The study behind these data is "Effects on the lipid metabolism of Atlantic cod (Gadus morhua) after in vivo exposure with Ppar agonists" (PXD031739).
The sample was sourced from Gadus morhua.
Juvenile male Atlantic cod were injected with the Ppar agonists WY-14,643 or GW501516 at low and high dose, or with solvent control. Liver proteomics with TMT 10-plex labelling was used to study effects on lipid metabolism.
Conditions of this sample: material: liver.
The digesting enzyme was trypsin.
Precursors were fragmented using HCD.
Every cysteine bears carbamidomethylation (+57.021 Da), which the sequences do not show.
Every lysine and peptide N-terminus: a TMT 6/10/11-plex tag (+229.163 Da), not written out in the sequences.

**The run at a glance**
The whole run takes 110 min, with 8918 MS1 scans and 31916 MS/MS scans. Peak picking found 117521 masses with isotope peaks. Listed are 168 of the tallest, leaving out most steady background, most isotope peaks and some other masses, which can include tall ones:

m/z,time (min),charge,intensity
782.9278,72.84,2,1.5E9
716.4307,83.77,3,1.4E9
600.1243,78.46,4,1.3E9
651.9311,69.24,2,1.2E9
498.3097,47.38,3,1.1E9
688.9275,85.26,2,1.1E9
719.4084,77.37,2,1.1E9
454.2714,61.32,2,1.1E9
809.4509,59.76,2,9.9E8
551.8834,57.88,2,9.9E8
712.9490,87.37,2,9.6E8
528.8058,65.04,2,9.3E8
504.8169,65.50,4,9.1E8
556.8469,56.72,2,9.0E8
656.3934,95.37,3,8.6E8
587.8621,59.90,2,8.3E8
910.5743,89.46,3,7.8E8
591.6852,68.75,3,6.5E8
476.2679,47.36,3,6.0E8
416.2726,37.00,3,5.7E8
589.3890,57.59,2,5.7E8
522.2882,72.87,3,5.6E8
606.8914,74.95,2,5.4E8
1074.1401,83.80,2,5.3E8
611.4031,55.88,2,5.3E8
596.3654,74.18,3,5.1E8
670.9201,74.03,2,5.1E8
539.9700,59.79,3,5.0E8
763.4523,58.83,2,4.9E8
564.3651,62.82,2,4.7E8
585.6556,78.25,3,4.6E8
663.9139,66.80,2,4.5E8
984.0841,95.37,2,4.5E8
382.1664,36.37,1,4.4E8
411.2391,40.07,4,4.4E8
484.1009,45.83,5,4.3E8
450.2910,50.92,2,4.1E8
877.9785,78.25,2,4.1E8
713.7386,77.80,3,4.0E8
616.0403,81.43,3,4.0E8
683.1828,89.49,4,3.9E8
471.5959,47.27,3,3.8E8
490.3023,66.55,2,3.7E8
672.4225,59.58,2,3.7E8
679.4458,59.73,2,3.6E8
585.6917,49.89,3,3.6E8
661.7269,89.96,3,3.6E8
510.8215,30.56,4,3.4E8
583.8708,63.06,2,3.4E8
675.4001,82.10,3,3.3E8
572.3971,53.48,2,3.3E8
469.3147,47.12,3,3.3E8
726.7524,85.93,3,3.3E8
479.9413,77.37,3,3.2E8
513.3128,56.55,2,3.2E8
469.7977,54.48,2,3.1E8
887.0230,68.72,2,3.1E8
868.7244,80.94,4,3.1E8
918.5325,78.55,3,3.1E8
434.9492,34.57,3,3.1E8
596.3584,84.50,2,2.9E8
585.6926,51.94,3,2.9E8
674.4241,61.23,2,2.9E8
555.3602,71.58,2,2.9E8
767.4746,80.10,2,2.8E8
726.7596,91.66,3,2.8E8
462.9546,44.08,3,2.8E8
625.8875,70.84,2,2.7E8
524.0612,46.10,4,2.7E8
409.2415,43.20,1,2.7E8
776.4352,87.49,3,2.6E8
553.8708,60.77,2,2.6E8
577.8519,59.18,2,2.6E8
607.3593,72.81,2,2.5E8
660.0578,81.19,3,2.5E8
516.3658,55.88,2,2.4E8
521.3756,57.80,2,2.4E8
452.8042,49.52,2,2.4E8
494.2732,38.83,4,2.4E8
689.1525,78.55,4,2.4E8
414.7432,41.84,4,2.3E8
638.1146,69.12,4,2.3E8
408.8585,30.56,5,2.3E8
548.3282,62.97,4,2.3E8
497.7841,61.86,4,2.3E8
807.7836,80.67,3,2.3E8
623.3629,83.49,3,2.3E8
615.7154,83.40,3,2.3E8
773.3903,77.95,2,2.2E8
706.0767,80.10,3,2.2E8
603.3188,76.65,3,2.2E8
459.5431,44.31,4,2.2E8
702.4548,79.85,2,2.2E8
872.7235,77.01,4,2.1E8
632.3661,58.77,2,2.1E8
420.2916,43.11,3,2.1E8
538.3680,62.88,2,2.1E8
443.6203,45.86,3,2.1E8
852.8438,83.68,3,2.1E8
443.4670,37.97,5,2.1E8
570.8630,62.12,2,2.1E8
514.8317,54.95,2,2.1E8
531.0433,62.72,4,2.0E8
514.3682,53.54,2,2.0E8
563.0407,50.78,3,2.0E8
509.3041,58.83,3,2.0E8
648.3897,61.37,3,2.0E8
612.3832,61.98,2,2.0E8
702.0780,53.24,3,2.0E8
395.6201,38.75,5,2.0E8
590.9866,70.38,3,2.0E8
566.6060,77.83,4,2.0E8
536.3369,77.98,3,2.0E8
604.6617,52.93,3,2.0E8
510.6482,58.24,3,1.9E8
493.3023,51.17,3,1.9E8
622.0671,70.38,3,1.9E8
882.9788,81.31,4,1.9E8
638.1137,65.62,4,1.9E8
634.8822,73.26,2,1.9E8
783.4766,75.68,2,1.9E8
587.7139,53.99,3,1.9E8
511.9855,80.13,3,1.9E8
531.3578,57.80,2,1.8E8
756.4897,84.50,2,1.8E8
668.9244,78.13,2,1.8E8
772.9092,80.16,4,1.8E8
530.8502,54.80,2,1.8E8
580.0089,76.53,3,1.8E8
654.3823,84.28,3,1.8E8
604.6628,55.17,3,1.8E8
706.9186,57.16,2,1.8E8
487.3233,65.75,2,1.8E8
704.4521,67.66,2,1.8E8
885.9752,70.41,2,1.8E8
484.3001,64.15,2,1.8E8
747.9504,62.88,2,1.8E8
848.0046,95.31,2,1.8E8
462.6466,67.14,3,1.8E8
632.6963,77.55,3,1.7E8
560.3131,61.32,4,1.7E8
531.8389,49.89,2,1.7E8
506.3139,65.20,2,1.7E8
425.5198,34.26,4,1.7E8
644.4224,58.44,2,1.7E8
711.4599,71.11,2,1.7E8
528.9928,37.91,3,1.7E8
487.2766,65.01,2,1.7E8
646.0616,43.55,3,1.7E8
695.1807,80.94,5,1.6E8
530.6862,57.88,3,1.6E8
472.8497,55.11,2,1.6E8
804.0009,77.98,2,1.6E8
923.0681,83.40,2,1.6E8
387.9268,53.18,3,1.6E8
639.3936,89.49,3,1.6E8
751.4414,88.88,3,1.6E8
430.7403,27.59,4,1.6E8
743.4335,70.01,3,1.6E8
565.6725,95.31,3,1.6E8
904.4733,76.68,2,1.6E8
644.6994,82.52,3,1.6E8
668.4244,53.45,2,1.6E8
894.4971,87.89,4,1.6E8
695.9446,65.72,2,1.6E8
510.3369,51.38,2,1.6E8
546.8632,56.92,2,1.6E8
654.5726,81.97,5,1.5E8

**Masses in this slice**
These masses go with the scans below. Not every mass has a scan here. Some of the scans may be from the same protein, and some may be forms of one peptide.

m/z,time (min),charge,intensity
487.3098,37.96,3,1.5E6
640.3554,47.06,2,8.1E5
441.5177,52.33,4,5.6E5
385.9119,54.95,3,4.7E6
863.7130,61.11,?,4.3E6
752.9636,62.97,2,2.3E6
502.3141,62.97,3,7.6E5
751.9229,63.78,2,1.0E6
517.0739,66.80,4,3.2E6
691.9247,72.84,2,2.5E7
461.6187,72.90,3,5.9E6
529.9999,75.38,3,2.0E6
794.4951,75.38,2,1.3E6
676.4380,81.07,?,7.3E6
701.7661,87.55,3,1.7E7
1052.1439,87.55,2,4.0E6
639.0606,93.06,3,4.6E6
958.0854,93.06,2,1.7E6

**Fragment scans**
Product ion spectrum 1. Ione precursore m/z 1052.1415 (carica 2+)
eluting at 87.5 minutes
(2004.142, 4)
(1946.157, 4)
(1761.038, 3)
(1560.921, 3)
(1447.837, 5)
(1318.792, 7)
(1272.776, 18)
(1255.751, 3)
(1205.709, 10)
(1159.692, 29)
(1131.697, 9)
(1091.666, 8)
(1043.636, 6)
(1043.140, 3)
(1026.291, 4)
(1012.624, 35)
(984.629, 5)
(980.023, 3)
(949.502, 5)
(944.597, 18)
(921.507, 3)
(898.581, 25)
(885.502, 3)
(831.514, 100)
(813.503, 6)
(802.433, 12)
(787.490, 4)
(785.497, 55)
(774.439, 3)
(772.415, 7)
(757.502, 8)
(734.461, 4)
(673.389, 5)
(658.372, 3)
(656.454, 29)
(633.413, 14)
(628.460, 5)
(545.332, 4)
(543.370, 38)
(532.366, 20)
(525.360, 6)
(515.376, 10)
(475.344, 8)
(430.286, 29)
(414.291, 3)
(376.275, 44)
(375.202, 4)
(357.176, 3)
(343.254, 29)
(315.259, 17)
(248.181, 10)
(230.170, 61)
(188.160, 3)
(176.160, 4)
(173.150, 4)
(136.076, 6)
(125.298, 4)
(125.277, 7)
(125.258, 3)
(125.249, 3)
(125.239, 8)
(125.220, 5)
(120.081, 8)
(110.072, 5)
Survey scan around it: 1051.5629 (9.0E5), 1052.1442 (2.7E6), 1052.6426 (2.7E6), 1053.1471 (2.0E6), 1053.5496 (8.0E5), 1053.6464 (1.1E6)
Peak annotations:
376.275,y1 +K
475.344,y2 +V
532.366,y3 +G
633.413,y4 +T
734.461,y5 +T
831.514,y6 +P
944.597,y7 +L
1091.666,y8 +F
1205.709,y9 +N
1318.792,y10 +L
1447.837,y11 +E
1560.921,y12 +L
1761.038,y14 +SL
343.254,b1 +I
430.286,b2 +S
543.370,b3 +L
656.454,b4 +L
785.497,b5 +E
898.581,b6 +L
1012.624,b7 +N
1159.692,b8 +F
1272.776,b9 +L
813.503,y6-H2O
525.360,b3-H2O
1255.751,b9-NH3
315.259,a1
515.376,a3
628.460,a4
757.502,a5
984.629,a7
1131.697,a8
1043.140,p-H2O++
1043.636,p-NH3++
357.176,ELN internal
375.202,LNF internal
120.081,immonium F
230.170,whole tag
Rank 1: ISLLELNFLPTTGVK
Confidence in the match: 99%

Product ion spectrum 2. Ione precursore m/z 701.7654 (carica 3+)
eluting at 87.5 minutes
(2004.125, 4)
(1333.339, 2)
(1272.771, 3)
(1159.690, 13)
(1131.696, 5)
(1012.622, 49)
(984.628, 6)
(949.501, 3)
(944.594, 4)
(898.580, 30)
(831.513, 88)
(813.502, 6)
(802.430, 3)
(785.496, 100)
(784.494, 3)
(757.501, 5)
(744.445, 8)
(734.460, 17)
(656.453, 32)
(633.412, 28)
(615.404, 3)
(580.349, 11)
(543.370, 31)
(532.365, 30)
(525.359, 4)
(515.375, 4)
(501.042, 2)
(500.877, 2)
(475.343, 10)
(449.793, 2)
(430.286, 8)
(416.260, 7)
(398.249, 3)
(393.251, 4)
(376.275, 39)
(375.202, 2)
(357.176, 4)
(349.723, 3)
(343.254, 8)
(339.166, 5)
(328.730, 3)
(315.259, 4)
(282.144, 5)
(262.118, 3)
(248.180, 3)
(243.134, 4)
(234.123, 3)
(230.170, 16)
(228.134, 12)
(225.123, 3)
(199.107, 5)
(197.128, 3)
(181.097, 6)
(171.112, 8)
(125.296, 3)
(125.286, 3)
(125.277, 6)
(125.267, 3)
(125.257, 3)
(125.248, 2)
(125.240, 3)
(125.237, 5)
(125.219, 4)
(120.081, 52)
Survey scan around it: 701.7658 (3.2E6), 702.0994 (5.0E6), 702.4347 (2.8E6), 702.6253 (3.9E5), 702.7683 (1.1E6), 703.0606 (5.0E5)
The same neutral mass as scan 1, in a different charge state and at about the same time. Shared peaks include scan 1's b9, y1, y2, y3, y4, y5, y6 and y7.
Peak annotations:
376.275,y1 +K
475.343,y2 +V
532.365,y3 +G
633.412,y4 +T
734.460,y5 +T
831.513,y6 +P
416.260,y6++
944.594,y7 +L
343.254,b1 +I
430.286,b2 +S
543.370,b3 +L
656.453,b4 +L
785.496,b5 +E
898.580,b6 +L
1012.622,b7 +N
1159.690,b8 +F
1272.771,b9 +L
615.404,y4-H2O
813.502,y6-H2O
525.359,b3-H2O
315.259,a1
515.375,a3
757.501,a5
984.628,a7
1131.696,a8
171.112,PT-CO internal
181.097,PT-H2O internal
199.107,PT internal
225.123,LE-H2O internal
228.134,LN internal
234.123,NF-CO internal
243.134,LE internal
262.118,NF internal
339.166,ELN-H2O internal
357.176,ELN internal
375.202,LNF internal
120.081,immonium F
230.170,whole tag
Rank 1: ISLLELNFLPTTGVK
Confidence in the match: 99%

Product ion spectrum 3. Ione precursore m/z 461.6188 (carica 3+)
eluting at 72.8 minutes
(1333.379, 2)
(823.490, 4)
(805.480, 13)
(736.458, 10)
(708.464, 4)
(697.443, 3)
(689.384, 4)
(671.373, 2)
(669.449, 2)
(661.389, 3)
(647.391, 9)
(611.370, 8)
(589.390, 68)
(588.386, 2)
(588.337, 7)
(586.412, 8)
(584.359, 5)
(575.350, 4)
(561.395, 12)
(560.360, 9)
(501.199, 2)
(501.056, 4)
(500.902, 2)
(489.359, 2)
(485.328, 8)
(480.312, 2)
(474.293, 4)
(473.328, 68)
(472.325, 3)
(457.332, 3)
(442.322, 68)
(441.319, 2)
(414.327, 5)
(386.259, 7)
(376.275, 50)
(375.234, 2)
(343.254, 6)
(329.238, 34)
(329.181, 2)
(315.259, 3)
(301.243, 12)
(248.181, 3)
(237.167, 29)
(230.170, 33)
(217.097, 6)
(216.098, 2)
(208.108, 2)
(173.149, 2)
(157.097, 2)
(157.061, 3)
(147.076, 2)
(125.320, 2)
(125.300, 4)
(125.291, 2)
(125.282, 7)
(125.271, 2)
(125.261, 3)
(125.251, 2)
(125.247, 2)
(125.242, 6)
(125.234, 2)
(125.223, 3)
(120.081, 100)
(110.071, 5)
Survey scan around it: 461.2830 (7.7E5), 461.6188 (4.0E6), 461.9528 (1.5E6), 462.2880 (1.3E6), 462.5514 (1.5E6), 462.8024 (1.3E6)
Peak annotations:
376.275,y1 +K
473.328,y2 +P
237.167,y2++
560.360,y3 +S
647.391,y4 +S
329.238,b1 +V
442.322,b2 +L
589.390,b3 +F
736.458,b4 +F
823.490,b5 +S
805.480,b5-H2O
301.243,a1
414.327,a2
561.395,a3
708.464,a4
120.081,immonium F
230.170,whole tag
Rank 1: VLFFSSPK
Confidence in the match: 99%

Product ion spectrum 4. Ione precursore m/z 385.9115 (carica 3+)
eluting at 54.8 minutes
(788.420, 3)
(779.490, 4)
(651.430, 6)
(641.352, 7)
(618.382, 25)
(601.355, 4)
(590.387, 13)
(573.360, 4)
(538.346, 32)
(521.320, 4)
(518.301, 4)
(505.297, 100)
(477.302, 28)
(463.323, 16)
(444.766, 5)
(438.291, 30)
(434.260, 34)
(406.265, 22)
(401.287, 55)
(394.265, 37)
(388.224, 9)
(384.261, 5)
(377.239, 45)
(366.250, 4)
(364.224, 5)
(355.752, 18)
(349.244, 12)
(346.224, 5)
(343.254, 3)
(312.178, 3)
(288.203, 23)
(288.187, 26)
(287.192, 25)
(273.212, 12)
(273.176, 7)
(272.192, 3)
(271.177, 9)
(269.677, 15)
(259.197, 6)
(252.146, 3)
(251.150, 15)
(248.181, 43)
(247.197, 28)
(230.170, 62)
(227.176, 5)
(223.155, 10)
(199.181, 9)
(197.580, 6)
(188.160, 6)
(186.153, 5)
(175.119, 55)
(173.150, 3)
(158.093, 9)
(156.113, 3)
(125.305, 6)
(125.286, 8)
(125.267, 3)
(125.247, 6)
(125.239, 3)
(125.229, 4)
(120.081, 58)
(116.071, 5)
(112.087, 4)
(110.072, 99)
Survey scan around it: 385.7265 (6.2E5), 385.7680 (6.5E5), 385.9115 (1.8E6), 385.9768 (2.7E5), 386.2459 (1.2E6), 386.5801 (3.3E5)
Peak annotations:
175.119,y1 +R
288.203,y2 +L
401.287,y3 +L
538.346,y4 +H
269.677,y4++
651.430,y5 +L
779.490,y6 +Q
377.239,b1 +F
505.297,b2 +Q
618.382,b3 +L
158.093,y1-NH3
271.177,y2-NH3
384.261,y3-NH3
521.320,y4-NH3
601.355,b3-NH3
349.244,a1
477.302,a2
590.387,a3
199.181,LL-CO internal
223.155,LH-CO internal
227.176,LL internal
251.150,LH internal
110.072,immonium H
112.087,immonium R-NH3
120.081,immonium F
230.170,whole tag
Rank 1: FQLHLLR
Confidence in the match: 99%

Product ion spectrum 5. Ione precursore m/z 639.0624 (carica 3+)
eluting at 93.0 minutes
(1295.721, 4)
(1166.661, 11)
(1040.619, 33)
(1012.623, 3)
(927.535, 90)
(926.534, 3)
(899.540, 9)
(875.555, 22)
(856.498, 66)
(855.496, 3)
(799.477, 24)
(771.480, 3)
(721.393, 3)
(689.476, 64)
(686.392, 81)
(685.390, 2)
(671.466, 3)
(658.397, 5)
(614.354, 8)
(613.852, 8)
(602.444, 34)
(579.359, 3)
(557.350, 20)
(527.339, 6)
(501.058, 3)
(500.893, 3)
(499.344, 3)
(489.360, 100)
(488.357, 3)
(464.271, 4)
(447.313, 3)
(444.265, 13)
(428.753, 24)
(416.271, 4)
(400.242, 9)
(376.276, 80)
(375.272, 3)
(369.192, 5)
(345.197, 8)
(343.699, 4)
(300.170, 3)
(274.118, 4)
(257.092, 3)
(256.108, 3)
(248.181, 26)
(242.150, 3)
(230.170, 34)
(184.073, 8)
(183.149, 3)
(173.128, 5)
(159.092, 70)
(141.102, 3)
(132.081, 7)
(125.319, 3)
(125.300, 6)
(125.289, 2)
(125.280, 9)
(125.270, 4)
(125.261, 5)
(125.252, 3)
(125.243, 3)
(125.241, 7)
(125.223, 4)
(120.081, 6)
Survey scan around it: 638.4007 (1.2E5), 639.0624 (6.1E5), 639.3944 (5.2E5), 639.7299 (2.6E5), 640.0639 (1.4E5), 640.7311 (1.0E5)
Peak annotations:
376.276,y1 +K
489.360,y2 +L
602.444,y3 +I
689.476,y4 +S
875.555,y5 +W
345.197,b1 +D
444.265,b2 +V
557.350,b3 +L
686.392,b4 +E
799.477,b5 +I
856.498,b6 +G
927.535,b7 +A
1040.619,b8 +L
671.466,y4-H2O
1295.721,b10-H2O
416.271,a2
658.397,a4
771.480,a5
899.540,a7
1012.623,a8
242.150,IGA internal
256.108,WS-H2O internal
274.118,WS internal
300.170,LW internal
159.092,immonium W
230.170,whole tag
Rank 1: DVLEIGALWSILK
Confidence in the match: 99%

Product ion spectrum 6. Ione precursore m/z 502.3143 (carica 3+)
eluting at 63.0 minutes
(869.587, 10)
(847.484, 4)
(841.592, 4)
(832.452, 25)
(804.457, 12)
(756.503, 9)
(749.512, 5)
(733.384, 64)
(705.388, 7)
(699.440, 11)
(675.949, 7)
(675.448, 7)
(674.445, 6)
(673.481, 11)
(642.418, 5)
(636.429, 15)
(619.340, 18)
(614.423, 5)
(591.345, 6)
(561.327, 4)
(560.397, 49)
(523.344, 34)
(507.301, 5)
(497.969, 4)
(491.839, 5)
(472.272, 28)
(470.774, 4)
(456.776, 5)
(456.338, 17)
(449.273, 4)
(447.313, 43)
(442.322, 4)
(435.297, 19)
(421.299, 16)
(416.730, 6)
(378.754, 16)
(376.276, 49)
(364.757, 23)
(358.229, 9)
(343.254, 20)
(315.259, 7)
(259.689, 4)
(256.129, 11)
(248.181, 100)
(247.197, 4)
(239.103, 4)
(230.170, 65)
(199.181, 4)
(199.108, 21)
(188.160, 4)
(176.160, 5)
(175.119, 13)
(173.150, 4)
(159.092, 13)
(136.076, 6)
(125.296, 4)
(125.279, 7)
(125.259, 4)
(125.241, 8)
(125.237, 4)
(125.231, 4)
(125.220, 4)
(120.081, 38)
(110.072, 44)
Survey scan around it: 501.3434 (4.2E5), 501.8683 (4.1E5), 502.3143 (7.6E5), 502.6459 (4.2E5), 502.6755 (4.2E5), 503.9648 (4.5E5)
Peak annotations:
376.276,y1 +K
447.313,y2 +A
560.397,y3 +L
673.481,y4 +I
358.229,b1 +Q
472.272,b2 +N
619.340,b3 +F
733.384,b4 +N
832.452,b5 +V
591.345,a3
705.388,a4
804.457,a5
120.081,immonium F
230.170,whole tag
Rank 1: QNFNVILAK
Confidence in the match: 99%

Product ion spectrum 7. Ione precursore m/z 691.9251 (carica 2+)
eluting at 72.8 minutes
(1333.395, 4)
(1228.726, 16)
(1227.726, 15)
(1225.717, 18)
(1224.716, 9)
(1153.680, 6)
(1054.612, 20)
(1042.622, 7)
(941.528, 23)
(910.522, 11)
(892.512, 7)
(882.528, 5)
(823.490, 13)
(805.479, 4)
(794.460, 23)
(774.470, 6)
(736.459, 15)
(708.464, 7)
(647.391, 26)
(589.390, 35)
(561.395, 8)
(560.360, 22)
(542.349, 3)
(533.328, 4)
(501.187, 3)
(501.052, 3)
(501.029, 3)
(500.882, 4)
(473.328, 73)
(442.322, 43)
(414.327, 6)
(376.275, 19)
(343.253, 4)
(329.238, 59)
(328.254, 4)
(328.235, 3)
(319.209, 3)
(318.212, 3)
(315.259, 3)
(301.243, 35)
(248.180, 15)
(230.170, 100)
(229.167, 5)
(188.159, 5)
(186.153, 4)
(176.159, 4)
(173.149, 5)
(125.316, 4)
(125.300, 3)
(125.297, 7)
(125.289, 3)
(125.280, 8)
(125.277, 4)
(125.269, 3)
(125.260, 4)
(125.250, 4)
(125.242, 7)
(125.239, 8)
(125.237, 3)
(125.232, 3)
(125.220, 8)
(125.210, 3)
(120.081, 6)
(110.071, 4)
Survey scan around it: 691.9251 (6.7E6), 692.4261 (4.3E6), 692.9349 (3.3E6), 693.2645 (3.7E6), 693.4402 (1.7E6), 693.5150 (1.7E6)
The same neutral mass as scan 3, at another charge and at about the same time. Shared peaks include scan 3's b2, b3, b4, b5, y1, y2, y3 and y4.
Peak annotations:
376.275,y1 +K
473.328,y2 +P
560.360,y3 +S
647.391,y4 +S
794.460,y5 +F
941.528,y6 +F
1054.612,y7 +L
329.238,b1 +V
442.322,b2 +L
589.390,b3 +F
736.459,b4 +F
823.490,b5 +S
910.522,b6 +S
542.349,y3-H2O
805.479,b5-H2O
892.512,b6-H2O
301.243,a1
414.327,a2
561.395,a3
708.464,a4
882.528,a6
120.081,immonium F
230.170,whole tag
Rank 1: VLFFSSPK
Confidence in the match: 99%

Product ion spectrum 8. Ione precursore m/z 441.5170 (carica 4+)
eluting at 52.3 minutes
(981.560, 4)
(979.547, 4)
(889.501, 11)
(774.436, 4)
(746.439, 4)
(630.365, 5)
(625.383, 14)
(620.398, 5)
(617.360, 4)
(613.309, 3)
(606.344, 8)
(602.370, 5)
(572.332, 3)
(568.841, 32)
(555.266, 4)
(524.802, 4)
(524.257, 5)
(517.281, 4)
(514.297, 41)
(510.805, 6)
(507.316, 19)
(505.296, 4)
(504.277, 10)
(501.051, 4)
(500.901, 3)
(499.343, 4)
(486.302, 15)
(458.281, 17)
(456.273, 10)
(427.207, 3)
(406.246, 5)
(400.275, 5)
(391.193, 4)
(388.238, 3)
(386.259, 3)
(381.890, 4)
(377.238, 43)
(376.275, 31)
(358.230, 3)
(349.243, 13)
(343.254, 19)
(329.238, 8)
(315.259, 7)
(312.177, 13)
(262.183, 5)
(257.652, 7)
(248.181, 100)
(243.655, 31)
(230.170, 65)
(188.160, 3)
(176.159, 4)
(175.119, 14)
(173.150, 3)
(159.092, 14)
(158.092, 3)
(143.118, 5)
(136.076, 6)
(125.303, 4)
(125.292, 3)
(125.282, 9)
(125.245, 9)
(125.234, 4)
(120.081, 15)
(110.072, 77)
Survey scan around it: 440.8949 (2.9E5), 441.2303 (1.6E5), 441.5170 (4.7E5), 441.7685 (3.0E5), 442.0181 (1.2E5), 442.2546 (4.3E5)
Peak annotations: none made
Rank 1: unassigned

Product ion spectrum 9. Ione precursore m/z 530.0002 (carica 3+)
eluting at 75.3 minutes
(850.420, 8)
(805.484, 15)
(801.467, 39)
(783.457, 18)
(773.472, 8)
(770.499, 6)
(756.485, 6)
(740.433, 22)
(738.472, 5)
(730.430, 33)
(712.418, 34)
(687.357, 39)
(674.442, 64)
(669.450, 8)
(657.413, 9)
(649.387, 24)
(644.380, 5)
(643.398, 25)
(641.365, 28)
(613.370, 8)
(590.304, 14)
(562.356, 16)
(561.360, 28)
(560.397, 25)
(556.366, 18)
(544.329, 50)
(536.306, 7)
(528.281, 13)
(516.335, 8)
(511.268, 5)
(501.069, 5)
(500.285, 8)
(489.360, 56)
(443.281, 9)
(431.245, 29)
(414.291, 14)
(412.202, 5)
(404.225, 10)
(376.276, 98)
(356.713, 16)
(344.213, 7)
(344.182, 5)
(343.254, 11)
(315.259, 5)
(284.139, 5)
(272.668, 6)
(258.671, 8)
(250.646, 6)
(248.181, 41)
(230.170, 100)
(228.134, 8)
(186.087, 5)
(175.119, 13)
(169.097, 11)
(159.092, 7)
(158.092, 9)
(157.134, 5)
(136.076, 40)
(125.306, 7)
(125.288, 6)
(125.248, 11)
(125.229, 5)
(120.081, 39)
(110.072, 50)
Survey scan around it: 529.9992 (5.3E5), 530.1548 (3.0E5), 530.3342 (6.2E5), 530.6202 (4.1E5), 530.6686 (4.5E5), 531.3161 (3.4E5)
Peak annotations:
376.276,y1 +K
489.360,y2 +L
560.397,y3 +A
674.442,y4 +N
344.213,b1 +N
431.245,b2 +S
544.329,b3 +I
643.398,b4 +V
730.430,b5 +S
801.467,b6 +A
657.413,y4-NH3
770.499,y5-NH3
712.418,b5-H2O
783.457,b6-H2O
516.335,a3
773.472,a6
158.092,NA-CO internal
186.087,NA internal
228.134,IN internal
230.170,whole tag
Rank 1: NSIVSAINALK
Confidence in the match: 99%

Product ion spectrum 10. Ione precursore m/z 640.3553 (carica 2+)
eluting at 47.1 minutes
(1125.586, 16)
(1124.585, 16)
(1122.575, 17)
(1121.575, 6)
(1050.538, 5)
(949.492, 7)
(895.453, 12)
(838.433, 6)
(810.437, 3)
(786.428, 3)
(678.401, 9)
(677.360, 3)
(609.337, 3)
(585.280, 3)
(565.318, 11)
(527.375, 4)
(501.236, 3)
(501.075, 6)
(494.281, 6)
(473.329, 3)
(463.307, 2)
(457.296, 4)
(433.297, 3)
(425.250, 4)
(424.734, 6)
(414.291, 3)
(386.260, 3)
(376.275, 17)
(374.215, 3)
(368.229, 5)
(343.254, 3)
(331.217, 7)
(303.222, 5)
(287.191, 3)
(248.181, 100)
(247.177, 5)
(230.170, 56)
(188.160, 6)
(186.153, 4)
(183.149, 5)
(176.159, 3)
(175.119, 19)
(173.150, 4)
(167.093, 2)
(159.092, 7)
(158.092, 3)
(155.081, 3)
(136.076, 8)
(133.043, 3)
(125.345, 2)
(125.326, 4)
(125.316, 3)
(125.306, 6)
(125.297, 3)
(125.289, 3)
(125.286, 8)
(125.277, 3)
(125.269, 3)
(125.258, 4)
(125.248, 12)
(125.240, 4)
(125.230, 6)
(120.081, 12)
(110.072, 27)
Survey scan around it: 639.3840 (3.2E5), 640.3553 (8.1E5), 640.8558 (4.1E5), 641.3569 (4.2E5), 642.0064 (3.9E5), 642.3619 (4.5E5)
Peak annotations:
175.119,y1 +R
786.428,y7
949.492,y8 +Y
331.217,b1 +T
494.281,b2 +Y
565.318,b3 +A
678.401,b4 +L
838.433,b5 +C
895.453,b6 +G
158.092,y1-NH3
368.229,y3-NH3
425.250,y4-NH3
585.280,y5-NH3
303.222,a1
810.437,a5
133.043,immonium C(cam)
136.076,immonium Y
230.170,whole tag
Rank 1: TYALCGPIR
Confidence in the match: 99%

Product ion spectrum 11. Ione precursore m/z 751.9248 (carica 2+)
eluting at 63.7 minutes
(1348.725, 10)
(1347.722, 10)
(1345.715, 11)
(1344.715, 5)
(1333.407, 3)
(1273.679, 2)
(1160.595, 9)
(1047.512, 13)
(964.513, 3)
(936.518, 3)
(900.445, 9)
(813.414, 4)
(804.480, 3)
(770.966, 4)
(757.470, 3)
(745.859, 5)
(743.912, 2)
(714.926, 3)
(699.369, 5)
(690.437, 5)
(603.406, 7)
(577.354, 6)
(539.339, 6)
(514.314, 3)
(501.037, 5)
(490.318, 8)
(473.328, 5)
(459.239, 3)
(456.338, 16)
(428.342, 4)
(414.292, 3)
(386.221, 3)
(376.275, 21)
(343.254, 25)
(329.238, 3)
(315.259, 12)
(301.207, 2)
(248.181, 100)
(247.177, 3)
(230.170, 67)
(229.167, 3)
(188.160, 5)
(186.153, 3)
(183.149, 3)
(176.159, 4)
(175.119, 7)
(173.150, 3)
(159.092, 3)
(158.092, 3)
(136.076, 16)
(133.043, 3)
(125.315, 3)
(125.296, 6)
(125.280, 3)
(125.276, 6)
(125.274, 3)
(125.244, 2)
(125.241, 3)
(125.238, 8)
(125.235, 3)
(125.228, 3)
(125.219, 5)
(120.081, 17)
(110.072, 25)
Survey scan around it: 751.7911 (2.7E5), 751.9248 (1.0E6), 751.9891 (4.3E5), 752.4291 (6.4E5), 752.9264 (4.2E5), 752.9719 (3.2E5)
Peak annotations:
376.275,y1 +K
539.339,y2 +Y
699.369,y3 +C
813.414,y4 +N
900.445,y5 +S
1047.512,y6 +F
1160.595,y7 +I
343.254,b1 +L
456.338,b2 +I
603.406,b3 +F
690.437,b4 +S
804.480,b5 +N
964.513,b6 +C
315.259,a1
428.342,a2
936.518,a6
120.081,immonium F
133.043,immonium C(cam)
136.076,immonium Y
230.170,whole tag
Rank 1: LIFSNCYK
Confidence in the match: 99%

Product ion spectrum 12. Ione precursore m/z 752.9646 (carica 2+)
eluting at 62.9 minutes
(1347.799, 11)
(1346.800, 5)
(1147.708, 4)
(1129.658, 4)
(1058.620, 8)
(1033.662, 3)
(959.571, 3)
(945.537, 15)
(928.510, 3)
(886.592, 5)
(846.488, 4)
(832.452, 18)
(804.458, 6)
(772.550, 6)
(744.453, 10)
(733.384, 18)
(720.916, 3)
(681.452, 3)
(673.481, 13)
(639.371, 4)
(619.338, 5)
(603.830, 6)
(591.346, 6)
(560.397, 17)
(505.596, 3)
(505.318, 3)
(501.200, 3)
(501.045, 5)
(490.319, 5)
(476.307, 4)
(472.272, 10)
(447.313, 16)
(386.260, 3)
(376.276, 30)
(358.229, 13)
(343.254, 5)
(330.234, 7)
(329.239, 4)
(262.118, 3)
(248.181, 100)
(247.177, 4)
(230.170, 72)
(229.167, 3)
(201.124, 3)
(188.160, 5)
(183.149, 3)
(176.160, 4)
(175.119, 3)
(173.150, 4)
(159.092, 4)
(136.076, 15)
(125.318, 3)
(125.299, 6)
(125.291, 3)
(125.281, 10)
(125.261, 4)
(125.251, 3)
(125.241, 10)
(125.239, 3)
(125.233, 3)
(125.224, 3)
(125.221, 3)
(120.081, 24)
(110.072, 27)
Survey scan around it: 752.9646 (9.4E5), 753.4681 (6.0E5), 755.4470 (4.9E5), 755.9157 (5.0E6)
The same neutral mass as scan 6, at another charge and at about the same time. Shared peaks include that scan's b2, b3, b4, b5, y1, y2, y3 and y4.
Peak annotations:
376.276,y1 +K
447.313,y2 +A
560.397,y3 +L
673.481,y4 +I
772.550,y5 +V
886.592,y6 +N
1033.662,y7 +F
1147.708,y8 +N
358.229,b1 +Q
472.272,b2 +N
619.338,b3 +F
733.384,b4 +N
832.452,b5 +V
945.537,b6 +I
1058.620,b7 +L
1129.658,b8 +A
928.510,b6-NH3
330.234,a1
591.346,a3
804.458,a5
744.453,p-NH3++
120.081,immonium F
230.170,whole tag
Rank 1: QNFNVILAK
Confidence in the match: 99%

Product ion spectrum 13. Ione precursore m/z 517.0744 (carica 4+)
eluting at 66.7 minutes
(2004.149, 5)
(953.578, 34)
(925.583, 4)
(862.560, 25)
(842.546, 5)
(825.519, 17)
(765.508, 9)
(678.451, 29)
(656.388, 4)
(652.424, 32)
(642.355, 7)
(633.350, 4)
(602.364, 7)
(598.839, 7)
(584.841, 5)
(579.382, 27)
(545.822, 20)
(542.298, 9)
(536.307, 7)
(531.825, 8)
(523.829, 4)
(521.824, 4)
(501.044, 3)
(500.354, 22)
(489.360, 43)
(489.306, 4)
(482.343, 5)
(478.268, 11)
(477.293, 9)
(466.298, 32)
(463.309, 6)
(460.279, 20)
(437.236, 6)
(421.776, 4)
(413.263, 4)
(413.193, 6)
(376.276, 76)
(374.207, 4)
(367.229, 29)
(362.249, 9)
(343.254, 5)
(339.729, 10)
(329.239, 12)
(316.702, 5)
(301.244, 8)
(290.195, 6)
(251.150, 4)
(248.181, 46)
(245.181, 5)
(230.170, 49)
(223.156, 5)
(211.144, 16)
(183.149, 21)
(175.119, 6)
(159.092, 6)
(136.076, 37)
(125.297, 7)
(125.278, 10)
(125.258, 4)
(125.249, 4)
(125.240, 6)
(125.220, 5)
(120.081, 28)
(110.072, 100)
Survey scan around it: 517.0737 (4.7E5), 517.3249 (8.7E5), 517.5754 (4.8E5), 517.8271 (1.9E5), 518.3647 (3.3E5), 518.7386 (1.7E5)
Peak annotations:
376.276,y1 +K
489.360,y2 +L
245.181,y2++
652.424,y3 +Y
765.508,y4 +L
862.560,y5 +P
367.229,b1 +H
466.298,b2 +V
579.382,b3 +L
290.195,b3++
678.451,b4 +V
339.729,b4++
825.519,b5 +F
413.263,b5++
953.578,b6 +Q
477.293,b6++
545.822,b7++ +H
602.364,b8++ +I
925.583,a6
183.149,IP-CO internal
211.144,IP internal
223.156,HI-CO internal
251.150,HI internal
374.207,PLY internal
413.193,FQH internal
110.072,immonium H
120.081,immonium F
136.076,immonium Y
230.170,whole tag
Rank 1: HVLVFQHIPLYLK
Confidence in the match: 99%

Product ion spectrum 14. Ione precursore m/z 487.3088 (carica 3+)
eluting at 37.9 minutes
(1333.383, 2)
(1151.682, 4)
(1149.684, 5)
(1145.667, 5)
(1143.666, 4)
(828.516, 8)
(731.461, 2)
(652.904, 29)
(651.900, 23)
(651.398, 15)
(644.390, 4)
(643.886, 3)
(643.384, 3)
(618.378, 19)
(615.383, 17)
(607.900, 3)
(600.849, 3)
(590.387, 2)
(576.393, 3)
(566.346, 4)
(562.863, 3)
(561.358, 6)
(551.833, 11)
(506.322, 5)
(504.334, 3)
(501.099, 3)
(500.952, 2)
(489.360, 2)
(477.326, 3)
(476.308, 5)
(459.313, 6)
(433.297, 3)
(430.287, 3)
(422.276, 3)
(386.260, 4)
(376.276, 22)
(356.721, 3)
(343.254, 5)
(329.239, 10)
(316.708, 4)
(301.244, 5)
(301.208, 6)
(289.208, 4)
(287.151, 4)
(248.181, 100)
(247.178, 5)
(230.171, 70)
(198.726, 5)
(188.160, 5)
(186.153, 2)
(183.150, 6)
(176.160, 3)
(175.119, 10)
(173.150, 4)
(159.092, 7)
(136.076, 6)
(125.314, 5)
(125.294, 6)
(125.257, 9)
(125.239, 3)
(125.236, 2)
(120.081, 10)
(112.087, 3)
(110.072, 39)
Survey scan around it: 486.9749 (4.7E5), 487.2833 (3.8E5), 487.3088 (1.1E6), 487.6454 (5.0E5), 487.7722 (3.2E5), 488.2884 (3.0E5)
Peak annotations:
376.276,y1 +K
504.334,y2 +Q
561.358,y3 +G
618.378,y4 +G
731.461,y5 +I
828.516,y6 +P
566.346,y8++ +FR
329.239,b1 +V
476.308,b2 +F
316.708,b3++ +R
615.383,b3-NH3
356.721,b4-NH3++
301.244,a1
112.087,immonium R-NH3
120.081,immonium F
230.171,whole tag
Rank 1: VFRPIGGQK
Confidence in the match: 99%

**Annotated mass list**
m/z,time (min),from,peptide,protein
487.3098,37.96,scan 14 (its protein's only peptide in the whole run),VFRPIGGQK,nceh1 (rests on one peptide)
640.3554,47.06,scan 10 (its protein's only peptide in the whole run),TYALCGPIR,40S ribosomal protein S21 (A0A8C5CHL9) (rests on one peptide)
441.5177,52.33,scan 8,not assigned,-
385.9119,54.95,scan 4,FQLHLLR,ANKFY1
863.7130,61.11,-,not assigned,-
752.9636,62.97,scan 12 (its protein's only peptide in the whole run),QNFNVILAK,Low density lipoprotein receptor-related protein associated protein 1 (A0A8C5AZ92) (rests on one peptide)
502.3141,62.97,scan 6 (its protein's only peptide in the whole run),QNFNVILAK,Low density lipoprotein receptor-related protein associated protein 1 (A0A8C5AZ92) (rests on one peptide)
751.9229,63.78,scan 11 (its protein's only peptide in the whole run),LIFSNCYK,Bromodomain-containing protein 3-like (A0A8C5C2B3) (rests on one peptide)
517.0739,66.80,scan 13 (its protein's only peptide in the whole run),HVLVFQHIPLYLK,cpped1 (rests on one peptide)
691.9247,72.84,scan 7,VLFFSSPK,26S proteasome non-ATPase regulatory subunit 8 (A0A8C4ZGW9)
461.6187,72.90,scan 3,VLFFSSPK,26S proteasome non-ATPase regulatory subunit 8 (A0A8C4ZGW9)
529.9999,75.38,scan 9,NSIVSAINALK,calcium/calmodulin-dependent protein kinase (A0A8C5BDX1)
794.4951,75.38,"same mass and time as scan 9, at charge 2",NSIVSAINALK,calcium/calmodulin-dependent protein kinase (A0A8C5BDX1)
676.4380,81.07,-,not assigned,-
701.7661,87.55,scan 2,ISLLELNFLPTTGVK,26S proteasome non-ATPase regulatory subunit 8 (A0A8C4ZGW9)
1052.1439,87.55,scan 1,ISLLELNFLPTTGVK,26S proteasome non-ATPase regulatory subunit 8 (A0A8C4ZGW9)
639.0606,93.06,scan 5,DVLEIGALWSILK,26S proteasome non-ATPase regulatory subunit 8 (A0A8C4ZGW9)
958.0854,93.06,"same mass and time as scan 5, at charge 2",DVLEIGALWSILK,26S proteasome non-ATPase regulatory subunit 8 (A0A8C4ZGW9)

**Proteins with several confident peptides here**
- Scans 1, 2, 3, 5 and 7: 3 peptides of 26S proteasome non-ATPase regulatory subunit 8 (A0A8C4ZGW9). These scans cover residues 38-52, 63-75 and 207-214 of its 267 residues.